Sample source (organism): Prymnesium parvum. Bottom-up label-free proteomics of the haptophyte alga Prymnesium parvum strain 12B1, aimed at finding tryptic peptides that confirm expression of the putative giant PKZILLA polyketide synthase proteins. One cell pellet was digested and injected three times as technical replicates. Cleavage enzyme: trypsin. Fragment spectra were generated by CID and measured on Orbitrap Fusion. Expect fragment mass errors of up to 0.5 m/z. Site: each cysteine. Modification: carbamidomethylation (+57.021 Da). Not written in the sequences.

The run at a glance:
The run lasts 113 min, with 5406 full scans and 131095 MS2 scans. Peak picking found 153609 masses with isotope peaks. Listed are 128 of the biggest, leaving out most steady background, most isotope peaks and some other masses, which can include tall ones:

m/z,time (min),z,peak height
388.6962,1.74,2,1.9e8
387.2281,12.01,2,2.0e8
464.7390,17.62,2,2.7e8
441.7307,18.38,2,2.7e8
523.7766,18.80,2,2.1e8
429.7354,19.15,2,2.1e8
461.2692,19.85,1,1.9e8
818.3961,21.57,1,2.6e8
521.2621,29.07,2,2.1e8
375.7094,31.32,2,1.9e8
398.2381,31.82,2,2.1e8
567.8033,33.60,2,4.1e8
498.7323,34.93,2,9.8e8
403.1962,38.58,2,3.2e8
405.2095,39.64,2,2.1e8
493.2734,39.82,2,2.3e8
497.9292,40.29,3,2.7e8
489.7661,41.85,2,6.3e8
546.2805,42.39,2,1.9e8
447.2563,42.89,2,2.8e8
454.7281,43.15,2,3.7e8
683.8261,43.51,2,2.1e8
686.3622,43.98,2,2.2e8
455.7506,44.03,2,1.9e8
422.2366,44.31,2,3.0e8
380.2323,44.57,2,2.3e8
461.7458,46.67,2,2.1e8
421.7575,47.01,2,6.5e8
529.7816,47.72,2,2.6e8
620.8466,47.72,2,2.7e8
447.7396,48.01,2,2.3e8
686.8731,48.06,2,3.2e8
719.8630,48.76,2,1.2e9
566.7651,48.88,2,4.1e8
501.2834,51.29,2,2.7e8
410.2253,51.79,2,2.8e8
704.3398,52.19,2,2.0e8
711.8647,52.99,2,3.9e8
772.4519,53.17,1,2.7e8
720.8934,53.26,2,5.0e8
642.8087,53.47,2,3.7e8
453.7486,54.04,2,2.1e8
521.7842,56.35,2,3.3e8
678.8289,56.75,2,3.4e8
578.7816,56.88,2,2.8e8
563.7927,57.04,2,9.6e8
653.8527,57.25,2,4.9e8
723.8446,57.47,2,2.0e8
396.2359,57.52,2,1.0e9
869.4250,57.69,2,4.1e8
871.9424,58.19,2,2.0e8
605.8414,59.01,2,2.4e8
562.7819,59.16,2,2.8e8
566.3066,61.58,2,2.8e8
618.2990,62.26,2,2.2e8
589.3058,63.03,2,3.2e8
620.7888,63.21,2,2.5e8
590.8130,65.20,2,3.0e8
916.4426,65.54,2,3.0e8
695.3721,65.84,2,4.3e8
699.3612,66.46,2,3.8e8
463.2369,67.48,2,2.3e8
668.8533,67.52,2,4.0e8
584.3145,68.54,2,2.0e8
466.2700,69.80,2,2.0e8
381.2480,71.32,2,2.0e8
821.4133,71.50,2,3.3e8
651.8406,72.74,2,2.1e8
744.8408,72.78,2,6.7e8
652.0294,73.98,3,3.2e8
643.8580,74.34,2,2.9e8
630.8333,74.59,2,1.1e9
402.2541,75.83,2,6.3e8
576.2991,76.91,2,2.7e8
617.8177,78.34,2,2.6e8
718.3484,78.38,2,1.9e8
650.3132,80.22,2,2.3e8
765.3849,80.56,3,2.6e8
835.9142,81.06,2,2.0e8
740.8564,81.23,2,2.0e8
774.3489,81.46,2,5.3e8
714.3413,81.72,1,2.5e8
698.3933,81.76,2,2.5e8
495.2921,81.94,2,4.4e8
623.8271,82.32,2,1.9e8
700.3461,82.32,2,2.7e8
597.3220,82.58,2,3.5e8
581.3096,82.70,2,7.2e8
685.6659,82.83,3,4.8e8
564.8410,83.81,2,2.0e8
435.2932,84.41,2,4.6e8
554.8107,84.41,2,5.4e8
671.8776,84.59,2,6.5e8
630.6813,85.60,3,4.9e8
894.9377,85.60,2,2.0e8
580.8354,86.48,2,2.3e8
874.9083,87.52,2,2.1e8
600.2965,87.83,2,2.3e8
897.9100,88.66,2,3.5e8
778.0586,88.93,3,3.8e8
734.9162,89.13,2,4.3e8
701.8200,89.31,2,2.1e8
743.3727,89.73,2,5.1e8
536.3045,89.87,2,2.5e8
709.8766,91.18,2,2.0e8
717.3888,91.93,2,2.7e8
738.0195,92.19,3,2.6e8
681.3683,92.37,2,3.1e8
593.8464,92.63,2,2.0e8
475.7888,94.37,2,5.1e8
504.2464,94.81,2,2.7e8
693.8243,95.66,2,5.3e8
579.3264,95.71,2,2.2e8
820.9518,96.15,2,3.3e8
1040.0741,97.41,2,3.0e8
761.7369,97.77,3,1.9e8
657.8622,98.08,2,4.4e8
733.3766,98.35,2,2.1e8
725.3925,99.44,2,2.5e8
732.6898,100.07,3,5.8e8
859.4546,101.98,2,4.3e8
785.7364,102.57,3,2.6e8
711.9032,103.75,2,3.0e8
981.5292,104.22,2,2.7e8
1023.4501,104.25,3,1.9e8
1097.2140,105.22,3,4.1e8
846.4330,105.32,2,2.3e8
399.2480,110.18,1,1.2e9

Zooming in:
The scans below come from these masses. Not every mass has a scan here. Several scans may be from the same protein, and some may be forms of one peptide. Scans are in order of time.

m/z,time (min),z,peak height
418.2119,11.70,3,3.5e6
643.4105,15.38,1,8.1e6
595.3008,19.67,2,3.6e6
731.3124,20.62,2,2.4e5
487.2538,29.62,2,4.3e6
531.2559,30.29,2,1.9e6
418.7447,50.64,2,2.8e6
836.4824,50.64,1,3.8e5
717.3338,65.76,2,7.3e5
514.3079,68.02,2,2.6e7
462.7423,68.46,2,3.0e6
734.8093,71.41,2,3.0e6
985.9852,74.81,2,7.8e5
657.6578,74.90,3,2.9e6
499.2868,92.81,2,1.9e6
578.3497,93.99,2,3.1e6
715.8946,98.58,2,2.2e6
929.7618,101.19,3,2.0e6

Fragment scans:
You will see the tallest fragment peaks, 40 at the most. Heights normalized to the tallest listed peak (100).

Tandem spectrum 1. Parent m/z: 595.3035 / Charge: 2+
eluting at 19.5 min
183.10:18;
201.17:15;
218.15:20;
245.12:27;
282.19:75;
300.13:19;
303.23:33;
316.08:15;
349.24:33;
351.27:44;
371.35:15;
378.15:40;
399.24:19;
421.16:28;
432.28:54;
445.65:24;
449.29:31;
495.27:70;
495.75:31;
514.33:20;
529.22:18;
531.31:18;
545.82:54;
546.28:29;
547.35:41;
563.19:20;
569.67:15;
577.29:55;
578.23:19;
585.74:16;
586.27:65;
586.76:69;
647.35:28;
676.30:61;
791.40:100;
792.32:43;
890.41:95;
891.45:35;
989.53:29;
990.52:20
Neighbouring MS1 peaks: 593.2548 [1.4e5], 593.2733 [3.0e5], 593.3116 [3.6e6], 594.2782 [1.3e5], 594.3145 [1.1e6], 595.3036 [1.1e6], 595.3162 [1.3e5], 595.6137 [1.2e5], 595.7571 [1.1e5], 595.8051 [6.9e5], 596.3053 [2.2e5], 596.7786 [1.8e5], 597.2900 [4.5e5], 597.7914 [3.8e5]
Putative peptide: VTVVDEDERK [99%]
Source protein: UDP-glucose 6-dehydrogenase (AB1Y20_010928, A0AB34IPW3)
Ions assigned: 791.40 -> y6; 890.41 -> y7; 282.19 -> b3-H2O; 495.27 -> y8++; 586.27 -> prec-H2O++; 676.30 -> y5; 432.28 -> y3; 545.82 -> y9++; 792.32 -> y6 13C; 547.35 -> y4; 891.45 -> y7 13C; 303.23 -> y2; 989.53 -> y8; 445.65 -> y7++; 514.33 -> b5; 990.52 -> y8 13C; 300.13 -> b3; 399.24 -> b4; 529.22 -> y4-H2O; 183.10 -> b2-H2O; 371.35 -> a4; 201.17 -> b2

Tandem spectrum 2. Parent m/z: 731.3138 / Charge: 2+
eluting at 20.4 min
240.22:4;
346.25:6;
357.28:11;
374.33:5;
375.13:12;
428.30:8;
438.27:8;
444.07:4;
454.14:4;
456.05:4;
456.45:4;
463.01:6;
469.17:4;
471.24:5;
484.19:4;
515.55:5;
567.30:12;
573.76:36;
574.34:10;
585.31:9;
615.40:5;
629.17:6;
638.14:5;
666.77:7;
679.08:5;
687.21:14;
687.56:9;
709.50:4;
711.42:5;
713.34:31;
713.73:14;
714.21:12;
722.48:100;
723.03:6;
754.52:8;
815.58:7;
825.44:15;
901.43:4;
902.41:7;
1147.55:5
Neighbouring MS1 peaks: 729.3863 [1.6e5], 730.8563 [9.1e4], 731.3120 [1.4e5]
Putative peptide: EGEPSHAEYSAER [98%]
Source protein: Aminotransferase class I/classII large domain-containing protein (AB1Y20_003887, A0AB34J8B1)
Ions assigned: 722.48 -> prec-H2O++; 573.76 -> y10++; 825.44 -> y7; 375.13 -> y3; 357.28 -> y3-H2O; 754.52 -> y6; 666.77 -> y12++

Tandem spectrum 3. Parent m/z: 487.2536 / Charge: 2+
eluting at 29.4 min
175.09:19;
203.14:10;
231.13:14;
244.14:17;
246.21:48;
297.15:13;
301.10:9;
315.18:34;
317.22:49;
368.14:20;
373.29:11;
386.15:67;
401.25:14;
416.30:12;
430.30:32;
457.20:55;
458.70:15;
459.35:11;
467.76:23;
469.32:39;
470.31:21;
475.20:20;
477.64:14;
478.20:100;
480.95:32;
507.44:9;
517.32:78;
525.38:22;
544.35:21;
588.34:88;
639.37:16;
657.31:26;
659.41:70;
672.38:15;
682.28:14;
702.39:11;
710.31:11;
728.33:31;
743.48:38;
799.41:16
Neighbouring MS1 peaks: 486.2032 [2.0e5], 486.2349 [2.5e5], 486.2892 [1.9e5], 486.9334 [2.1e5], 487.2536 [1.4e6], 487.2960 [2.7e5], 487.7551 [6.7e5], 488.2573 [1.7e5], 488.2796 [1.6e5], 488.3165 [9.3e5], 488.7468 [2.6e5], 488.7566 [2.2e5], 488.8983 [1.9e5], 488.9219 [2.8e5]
Putative peptide: GDAAAASLAAR [99%]
Source protein: Aminotransferase class I/classII large domain-containing protein (AB1Y20_003887, A0AB34J8B1)
Ions assigned: 478.20 -> prec-H2O++; 588.34 -> y6; 517.32 -> y5; 659.41 -> y7; 386.15 -> b5; 457.20 -> b6; 317.22 -> y3; 246.21 -> y2; 315.18 -> b4; 430.30 -> y4; 728.33 -> b9; 657.31 -> b8; 544.35 -> b7; 368.14 -> b5-H2O; 175.09 -> y1; 244.14 -> b3; 639.37 -> b8-H2O; 799.41 -> b10; 458.70 -> y10++; 401.25 -> y9++; 297.15 -> b4-H2O; 710.31 -> b9-H2O

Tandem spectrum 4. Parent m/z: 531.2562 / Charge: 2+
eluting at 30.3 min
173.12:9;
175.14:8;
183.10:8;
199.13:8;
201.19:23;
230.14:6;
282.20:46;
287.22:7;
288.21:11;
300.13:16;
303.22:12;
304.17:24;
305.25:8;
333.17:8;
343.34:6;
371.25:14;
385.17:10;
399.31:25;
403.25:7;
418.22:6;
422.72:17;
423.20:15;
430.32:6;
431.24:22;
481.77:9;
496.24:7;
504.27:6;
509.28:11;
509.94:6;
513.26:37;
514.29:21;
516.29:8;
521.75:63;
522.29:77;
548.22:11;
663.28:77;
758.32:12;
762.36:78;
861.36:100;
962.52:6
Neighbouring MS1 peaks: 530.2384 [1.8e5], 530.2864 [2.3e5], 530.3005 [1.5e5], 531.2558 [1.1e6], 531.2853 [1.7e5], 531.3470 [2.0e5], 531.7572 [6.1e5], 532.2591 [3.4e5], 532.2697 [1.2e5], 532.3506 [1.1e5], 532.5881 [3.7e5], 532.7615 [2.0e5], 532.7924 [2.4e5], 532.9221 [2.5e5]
Compared with scan 1, this peptide measures about 128.09 Da lighter. The peaks in common include that scan's b2, b3, b4 and b5. Moved by the same mass: that scan's y2 to 175.14 (y1 here), y3 to 304.17 (y2 here), y5 to 548.22 (y4 here), y6 to 663.28 (y5 here), y7 to 762.36 (y6 here).
Putative peptide: VTVVDEDER [99%]
Source protein: UDP-glucose 6-dehydrogenase (AB1Y20_010928, A0AB34IPW3)
Ions assigned: 861.36 -> y7; 762.36 -> y6; 522.29 -> prec-H2O++; 663.28 -> y5; 282.20 -> b3-H2O; 399.31 -> b4; 304.17 -> y2; 201.19 -> b2; 431.24 -> y7++; 514.29 -> b5; 300.13 -> b3; 371.25 -> a4; 758.32 -> b7; 548.22 -> y4; 481.77 -> y8++; 173.12 -> a2; 183.10 -> b2-H2O; 175.14 -> y1; 496.24 -> b5-H2O; 287.22 -> y2-NH3; 962.52 -> y8

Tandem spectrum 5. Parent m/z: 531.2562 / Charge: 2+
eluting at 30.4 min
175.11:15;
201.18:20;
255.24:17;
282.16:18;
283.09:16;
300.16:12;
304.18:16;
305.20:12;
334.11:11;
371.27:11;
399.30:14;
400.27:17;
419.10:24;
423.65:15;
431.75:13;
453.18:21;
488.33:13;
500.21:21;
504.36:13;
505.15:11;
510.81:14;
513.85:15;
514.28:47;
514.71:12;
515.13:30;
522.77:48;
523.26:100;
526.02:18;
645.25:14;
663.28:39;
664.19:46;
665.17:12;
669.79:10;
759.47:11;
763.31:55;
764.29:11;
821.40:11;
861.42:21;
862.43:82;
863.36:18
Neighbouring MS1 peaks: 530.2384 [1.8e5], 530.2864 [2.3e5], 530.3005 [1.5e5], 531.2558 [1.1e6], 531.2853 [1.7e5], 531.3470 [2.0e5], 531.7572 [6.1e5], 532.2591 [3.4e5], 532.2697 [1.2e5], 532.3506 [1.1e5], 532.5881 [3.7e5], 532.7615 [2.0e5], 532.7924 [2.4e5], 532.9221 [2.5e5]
The same precursor as scan 4 and at about the same time. The peaks in common include that scan's b2, b3, b4, b5, y1, y2, y5 and y7.
Putative peptide: VTVVDEDER [99%]
Source protein: UDP-glucose 6-dehydrogenase (AB1Y20_010928, A0AB34IPW3)
Ions assigned: 514.28 -> b5; 663.28 -> y5; 419.10 -> y3; 861.42 -> y7; 201.18 -> b2; 282.16 -> b3-H2O; 304.18 -> y2; 175.11 -> y1; 645.25 -> y5-H2O; 399.30 -> b4; 300.16 -> b3; 371.27 -> a4

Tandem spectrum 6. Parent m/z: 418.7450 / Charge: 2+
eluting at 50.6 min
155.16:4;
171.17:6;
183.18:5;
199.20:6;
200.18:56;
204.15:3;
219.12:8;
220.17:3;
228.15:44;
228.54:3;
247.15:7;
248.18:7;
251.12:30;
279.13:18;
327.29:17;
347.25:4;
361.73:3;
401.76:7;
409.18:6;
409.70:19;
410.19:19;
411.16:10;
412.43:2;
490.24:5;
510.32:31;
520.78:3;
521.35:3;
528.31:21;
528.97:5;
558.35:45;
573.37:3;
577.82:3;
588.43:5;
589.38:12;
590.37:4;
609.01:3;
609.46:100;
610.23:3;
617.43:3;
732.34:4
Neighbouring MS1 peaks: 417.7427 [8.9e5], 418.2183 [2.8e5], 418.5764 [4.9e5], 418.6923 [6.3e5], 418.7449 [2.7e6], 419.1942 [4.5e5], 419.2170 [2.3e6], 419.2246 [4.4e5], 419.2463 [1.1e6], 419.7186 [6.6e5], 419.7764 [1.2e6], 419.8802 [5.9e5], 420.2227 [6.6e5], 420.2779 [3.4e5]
Putative peptide: NLVYLSK [95%]
Source protein: UDP-glucose 6-dehydrogenase (AB1Y20_010928, A0AB34IPW3)
Ions assigned: 609.46 -> y5; 200.18 -> a2; 228.15 -> b2; 510.32 -> y4; 409.70 -> prec-H2O++; 327.29 -> b3; 490.24 -> b4; 347.25 -> y3; 361.73 -> y6++

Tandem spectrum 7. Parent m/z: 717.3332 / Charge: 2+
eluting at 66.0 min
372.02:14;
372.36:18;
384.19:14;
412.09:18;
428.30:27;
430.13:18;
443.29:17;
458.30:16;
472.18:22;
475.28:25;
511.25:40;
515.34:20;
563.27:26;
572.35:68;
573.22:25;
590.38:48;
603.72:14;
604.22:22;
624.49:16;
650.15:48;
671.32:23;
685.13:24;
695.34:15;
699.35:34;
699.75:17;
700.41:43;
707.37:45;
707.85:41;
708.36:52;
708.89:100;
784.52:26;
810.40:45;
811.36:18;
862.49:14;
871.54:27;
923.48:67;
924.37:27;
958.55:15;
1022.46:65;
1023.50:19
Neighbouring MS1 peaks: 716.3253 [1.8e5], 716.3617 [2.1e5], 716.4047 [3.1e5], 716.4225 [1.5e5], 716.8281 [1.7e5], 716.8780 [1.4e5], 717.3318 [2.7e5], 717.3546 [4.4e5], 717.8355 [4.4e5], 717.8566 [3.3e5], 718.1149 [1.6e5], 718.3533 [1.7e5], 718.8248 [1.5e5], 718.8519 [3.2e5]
Putative peptide: SPQVVICSPMCR [90%]
Source protein: Uncharacterized protein (AB1Y20_004704, A0AB34IXP6)
Ions assigned: 923.48 -> y7; 1022.46 -> y8; 708.36 -> prec-H2O++; 650.15 -> y5; 810.40 -> y6; 511.25 -> b5; 924.37 -> y7 13C; 871.54 -> b8; 784.52 -> b7; 563.27 -> y4; 1023.50 -> y8 13C; 811.36 -> y6 13C; 412.09 -> b4; 624.49 -> b6; 384.19 -> a4

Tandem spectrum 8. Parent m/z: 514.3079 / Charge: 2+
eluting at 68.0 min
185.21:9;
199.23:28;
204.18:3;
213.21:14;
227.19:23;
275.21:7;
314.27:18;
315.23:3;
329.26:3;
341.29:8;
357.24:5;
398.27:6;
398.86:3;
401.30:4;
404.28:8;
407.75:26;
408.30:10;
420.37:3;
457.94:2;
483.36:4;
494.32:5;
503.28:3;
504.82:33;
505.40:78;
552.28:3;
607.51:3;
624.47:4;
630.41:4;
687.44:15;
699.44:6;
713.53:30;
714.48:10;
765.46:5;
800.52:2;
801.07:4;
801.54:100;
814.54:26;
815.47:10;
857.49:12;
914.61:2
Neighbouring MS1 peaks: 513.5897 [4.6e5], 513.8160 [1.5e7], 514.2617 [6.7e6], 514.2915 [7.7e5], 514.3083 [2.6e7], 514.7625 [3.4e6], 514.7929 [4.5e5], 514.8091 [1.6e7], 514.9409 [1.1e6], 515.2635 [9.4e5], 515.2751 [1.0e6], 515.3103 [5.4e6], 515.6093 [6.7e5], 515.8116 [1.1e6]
Putative peptide: LINGILEAGK [99%]
Source protein: glutamate-1-semialdehyde 2,1-aminomutase (AB1Y20_012004, A0AB34IPD1)
Ions assigned: 801.54 -> y8; 505.40 -> prec-H2O++; 199.23 -> a2; 227.19 -> b2; 687.44 -> y7; 404.28 -> y4; 341.29 -> b3; 275.21 -> y3; 398.27 -> b4; 494.32 -> b5-NH3; 624.47 -> b6; 401.30 -> y8++; 630.41 -> y6; 483.36 -> a5; 204.18 -> y2; 607.51 -> b6-NH3; 914.61 -> y9; 457.94 -> y9++

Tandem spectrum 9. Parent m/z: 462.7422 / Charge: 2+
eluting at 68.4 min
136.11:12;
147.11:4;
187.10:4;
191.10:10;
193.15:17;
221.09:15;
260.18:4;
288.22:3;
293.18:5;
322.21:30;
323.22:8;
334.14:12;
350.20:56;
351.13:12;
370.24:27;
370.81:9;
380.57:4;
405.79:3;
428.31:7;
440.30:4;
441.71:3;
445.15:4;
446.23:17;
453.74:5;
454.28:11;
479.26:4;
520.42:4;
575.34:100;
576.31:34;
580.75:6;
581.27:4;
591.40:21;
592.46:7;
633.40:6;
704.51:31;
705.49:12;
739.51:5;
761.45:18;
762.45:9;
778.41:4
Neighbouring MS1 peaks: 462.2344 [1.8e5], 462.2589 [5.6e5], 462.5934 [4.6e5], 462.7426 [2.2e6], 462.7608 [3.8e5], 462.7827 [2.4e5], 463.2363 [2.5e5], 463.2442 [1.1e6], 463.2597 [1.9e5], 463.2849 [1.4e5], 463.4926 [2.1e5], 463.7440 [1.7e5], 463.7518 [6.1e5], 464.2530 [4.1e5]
Putative peptide: YWESVIK [98%]
Source protein: UDP-glucose 6-dehydrogenase (AB1Y20_010928, A0AB34IPW3)
Ions assigned: 575.34 -> y5; 350.20 -> b2; 576.31 -> y5 13C; 322.21 -> a2; 761.45 -> y6; 446.23 -> y4; 351.13 -> b2 13C; 762.45 -> y6 13C; 428.31 -> y4-H2O; 453.74 -> prec-H2O++; 260.18 -> y2; 479.26 -> b3; 778.41 -> b6; 147.11 -> y1; 288.22 -> y5++

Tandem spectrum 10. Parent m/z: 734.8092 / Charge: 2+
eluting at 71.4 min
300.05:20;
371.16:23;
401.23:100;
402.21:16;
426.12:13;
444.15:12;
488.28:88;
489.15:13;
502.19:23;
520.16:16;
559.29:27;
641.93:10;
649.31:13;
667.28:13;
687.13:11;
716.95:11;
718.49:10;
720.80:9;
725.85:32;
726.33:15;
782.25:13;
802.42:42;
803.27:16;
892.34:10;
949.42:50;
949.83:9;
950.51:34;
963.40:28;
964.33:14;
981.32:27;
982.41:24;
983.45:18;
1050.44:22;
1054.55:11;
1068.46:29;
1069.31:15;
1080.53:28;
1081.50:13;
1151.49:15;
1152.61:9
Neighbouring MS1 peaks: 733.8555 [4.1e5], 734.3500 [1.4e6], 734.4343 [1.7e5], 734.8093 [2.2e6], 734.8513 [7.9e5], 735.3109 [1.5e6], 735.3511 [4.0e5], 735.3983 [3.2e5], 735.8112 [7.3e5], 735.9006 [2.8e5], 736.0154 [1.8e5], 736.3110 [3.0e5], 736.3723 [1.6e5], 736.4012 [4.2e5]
Putative peptide: EGMAMFDQASPER [99%]
Source protein: UDP-glucose 6-dehydrogenase (AB1Y20_010928, A0AB34IPW3)
Ions assigned: 401.23 -> y3; 488.28 -> y4; 949.42 -> y8; 802.42 -> y7; 725.85 -> prec-H2O++; 1068.46 -> b10; 1080.53 -> y9; 963.40 -> b9-H2O; 559.29 -> y5; 981.32 -> b9; 371.16 -> b4-H2O; 502.19 -> b5-H2O; 1050.44 -> b10-H2O; 300.05 -> b3-H2O; 402.21 -> y3 13C; 803.27 -> y7 13C; 520.16 -> b5; 1151.49 -> y10; 1069.31 -> b10 13C; 489.15 -> y4 13C; 1081.50 -> y9 13C; 649.31 -> b6-H2O; 667.28 -> b6; 782.25 -> b7; 892.34 -> b8-H2O; 641.93 -> y11++; 1152.61 -> y10 13C

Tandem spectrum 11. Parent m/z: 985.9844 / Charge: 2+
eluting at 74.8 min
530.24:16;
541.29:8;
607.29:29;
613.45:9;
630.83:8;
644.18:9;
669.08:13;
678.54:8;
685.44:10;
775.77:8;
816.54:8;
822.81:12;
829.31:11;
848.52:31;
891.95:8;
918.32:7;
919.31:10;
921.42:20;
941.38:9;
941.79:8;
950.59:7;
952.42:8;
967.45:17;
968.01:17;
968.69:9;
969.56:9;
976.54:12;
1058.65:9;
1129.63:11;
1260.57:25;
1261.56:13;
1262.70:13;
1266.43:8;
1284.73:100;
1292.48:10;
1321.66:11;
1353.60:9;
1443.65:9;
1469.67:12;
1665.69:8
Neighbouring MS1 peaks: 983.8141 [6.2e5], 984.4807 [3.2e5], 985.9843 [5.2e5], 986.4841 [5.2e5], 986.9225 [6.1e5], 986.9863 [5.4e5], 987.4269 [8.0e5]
Putative peptide: DSWLGQPEAPSPVPHPTR [90%]
Source protein: UDP-glucose 6-dehydrogenase (AB1Y20_010928, A0AB34IPW3)
Ions assigned: 1284.73 -> y12; 848.52 -> b16++; 607.29 -> y5; 967.45 -> b9-NH3; 530.24 -> y10++; 1469.67 -> y14; 1058.65 -> y10; 1443.65 -> b14-H2O; 541.29 -> b5-H2O; 1266.43 -> y12-H2O

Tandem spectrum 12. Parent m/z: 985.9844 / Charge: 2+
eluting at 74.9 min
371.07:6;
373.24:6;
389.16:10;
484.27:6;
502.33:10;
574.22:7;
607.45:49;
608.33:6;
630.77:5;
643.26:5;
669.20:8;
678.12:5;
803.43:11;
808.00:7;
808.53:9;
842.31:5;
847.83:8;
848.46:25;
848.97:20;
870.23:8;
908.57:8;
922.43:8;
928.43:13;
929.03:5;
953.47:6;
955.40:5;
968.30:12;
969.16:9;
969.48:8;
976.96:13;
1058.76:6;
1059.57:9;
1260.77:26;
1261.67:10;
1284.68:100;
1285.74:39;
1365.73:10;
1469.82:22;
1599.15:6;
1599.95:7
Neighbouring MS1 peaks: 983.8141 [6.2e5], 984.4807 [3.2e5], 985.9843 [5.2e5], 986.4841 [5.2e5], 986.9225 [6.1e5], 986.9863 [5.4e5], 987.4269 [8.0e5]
Same precursor as scan 11 and at about the same time. The peaks in common include that scan's b16++, y5, y10, y12 and y14.
Putative peptide: DSWLGQPEAPSPVPHPTR [99%]
Source protein: UDP-glucose 6-dehydrogenase (AB1Y20_010928, A0AB34IPW3)
Ions assigned: 1284.68 -> y12; 607.45 -> y5; 1285.74 -> y12 13C; 848.46 -> b16++; 1469.82 -> y14; 928.43 -> y17++; 976.96 -> prec-H2O++; 803.43 -> y7; 502.33 -> b4; 389.16 -> b3; 669.20 -> b6-H2O; 608.33 -> y5 13C; 373.24 -> y3; 371.07 -> b3-H2O; 1058.76 -> y10; 484.27 -> b4-H2O

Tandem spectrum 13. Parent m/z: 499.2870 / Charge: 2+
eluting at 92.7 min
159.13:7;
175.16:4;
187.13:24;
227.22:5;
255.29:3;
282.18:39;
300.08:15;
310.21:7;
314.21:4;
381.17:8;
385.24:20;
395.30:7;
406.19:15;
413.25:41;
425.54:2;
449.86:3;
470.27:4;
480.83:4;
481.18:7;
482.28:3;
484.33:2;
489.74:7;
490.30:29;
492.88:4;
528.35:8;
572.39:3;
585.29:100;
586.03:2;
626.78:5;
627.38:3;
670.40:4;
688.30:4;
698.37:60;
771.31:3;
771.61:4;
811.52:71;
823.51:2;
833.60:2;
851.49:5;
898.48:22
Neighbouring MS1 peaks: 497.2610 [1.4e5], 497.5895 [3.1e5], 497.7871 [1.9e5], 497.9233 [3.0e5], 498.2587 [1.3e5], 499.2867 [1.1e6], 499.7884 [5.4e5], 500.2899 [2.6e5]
Putative peptide: VSILGFAYK [99%]
Source protein: UDP-glucose 6-dehydrogenase (AB1Y20_010928, A0AB34IPW3)
Ions assigned: 585.29 -> y5; 811.52 -> y7; 698.37 -> y6; 413.25 -> b4; 282.18 -> b3-H2O; 490.30 -> prec-H2O++; 187.13 -> b2; 898.48 -> y8; 385.24 -> a4; 300.08 -> b3; 406.19 -> y7++; 528.35 -> y4; 381.17 -> y3; 159.13 -> a2; 310.21 -> y2; 395.30 -> b4-H2O; 851.49 -> b8; 688.30 -> b7; 470.27 -> b5; 670.40 -> b7-H2O; 449.86 -> y8++; 823.51 -> a8

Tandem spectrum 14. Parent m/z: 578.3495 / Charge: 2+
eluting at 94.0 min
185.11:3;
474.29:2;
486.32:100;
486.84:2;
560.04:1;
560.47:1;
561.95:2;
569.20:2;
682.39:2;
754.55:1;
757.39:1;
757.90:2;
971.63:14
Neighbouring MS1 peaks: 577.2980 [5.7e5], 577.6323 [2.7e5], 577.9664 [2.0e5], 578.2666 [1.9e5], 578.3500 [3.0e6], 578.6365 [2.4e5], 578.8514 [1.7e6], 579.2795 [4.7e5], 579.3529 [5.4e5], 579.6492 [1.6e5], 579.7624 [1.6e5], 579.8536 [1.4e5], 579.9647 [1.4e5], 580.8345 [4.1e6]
Putative peptide: AIPAELSTILK [60%] / other [40%]
Source protein: AB hydrolase-1 domain-containing protein (AB1Y20_018275, A0AB34JRS7), if the peptide is right
Ions assigned: 486.32 -> y9++; 971.63 -> y9; 185.11 -> b2; 569.20 -> prec-H2O++; 682.39 -> b7; 474.29 -> y4

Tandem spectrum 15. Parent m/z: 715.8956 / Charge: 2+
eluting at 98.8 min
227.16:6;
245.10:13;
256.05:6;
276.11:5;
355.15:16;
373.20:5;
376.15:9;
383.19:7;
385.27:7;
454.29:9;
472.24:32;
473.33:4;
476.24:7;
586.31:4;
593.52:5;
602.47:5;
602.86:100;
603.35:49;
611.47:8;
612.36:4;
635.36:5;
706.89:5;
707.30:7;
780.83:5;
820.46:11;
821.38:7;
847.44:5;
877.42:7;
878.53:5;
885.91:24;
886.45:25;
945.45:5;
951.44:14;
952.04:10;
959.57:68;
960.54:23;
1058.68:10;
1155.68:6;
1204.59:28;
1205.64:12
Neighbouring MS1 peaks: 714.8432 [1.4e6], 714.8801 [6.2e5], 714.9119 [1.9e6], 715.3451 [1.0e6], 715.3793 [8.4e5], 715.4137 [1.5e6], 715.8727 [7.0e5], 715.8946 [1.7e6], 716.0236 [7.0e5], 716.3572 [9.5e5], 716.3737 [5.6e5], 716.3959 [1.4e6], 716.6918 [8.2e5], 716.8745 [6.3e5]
Putative peptide: ILPSSLWSAELSK [90%]
Source protein: UDP-glucose 6-dehydrogenase (AB1Y20_010928, A0AB34IPW3)
Ions assigned: 602.86 -> y11++; 1204.59 -> y11; 1205.64 -> y11 13C; 820.46 -> y7; 611.47 -> b6; 476.24 -> y4; 383.19 -> a4; 821.38 -> y7 13C; 227.16 -> b2; 706.89 -> prec-H2O++

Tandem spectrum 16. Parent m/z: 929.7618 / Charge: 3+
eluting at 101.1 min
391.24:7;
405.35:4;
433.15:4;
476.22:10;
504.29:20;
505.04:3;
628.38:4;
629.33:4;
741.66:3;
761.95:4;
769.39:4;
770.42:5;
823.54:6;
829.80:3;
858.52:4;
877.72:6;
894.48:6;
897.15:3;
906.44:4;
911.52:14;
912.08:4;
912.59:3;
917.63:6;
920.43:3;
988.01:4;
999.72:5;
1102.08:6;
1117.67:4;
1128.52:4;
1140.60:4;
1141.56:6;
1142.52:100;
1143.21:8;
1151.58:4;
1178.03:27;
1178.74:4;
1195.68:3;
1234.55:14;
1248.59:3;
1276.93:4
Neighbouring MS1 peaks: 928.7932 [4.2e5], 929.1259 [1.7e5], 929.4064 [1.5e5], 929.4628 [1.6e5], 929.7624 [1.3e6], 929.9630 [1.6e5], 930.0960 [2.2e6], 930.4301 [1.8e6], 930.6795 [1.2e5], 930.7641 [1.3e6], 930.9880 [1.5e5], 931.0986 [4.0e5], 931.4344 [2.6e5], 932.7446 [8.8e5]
Putative peptide: GVYLAPSQYEAGFM[+15.9949]SLAHTDEDIEK [60%] / other [40%]
Source protein: glutamate-1-semialdehyde 2,1-aminomutase (AB1Y20_012004, A0AB34IPD1), if the peptide is right
Ions assigned: 1142.52 -> y20++ or b21++; 1178.03 -> y21++; 504.29 -> y4 or b5; 1234.55 -> y22++; 476.22 -> a5; 433.15 -> b4

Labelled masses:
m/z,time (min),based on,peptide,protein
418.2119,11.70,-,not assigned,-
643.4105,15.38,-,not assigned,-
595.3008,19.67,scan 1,VTVVDEDERK,UDP-glucose 6-dehydrogenase (A0AB34IPW3)
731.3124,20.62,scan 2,EGEPSHAEYSAER,Aminotransferase class I/classII large domain-containing protein (A0AB34J8B1)
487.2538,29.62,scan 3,GDAAAASLAAR,Aminotransferase class I/classII large domain-containing protein (A0AB34J8B1)
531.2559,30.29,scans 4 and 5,VTVVDEDER,UDP-glucose 6-dehydrogenase (A0AB34IPW3)
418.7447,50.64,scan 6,NLVYLSK,UDP-glucose 6-dehydrogenase (A0AB34IPW3)
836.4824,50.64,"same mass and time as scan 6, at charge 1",NLVYLSK,UDP-glucose 6-dehydrogenase (A0AB34IPW3)
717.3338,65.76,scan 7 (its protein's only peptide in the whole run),SPQVVICSPMCR,Uncharacterized protein (A0AB34IXP6) (rests on one peptide)
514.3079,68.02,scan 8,LINGILEAGK,"glutamate-1-semialdehyde 2,1-aminomutase (A0AB34IPD1)"
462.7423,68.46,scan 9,YWESVIK,UDP-glucose 6-dehydrogenase (A0AB34IPW3)
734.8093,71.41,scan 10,EGMAMFDQASPER,UDP-glucose 6-dehydrogenase (A0AB34IPW3)
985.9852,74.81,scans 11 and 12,DSWLGQPEAPSPVPHPTR,UDP-glucose 6-dehydrogenase (A0AB34IPW3)
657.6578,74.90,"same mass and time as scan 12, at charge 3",DSWLGQPEAPSPVPHPTR,UDP-glucose 6-dehydrogenase (A0AB34IPW3)
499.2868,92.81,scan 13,VSILGFAYK,UDP-glucose 6-dehydrogenase (A0AB34IPW3)
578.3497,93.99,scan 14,AIPAELSTILK (uncertain),"AB hydrolase-1 domain-containing protein (A0AB34JRS7), if the peptide is right"
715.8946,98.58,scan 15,ILPSSLWSAELSK,UDP-glucose 6-dehydrogenase (A0AB34IPW3)
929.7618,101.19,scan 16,GVYLAPSQYEAGFM[+15.9949]SLAHTDEDIEK (uncertain),"glutamate-1-semialdehyde 2,1-aminomutase (A0AB34IPD1), if the peptide is right"

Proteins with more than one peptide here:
- Scans 1, 4, 5, 6, 9, 10, 11, 12, 13 and 15: 8 peptides of UDP-glucose 6-dehydrogenase (AB1Y20_010928, A0AB34IPW3). These scans cover residues 8-25, 51-60, 184-196, 227-239, 302-308, 318-324 and 350-358 of its 530 residues.
- Scans 2 and 3: 2 peptides of Aminotransferase class I/classII large domain-containing protein (AB1Y20_003887, A0AB34J8B1). These scans cover residues 319-329 and 393-405 of its 522 residues.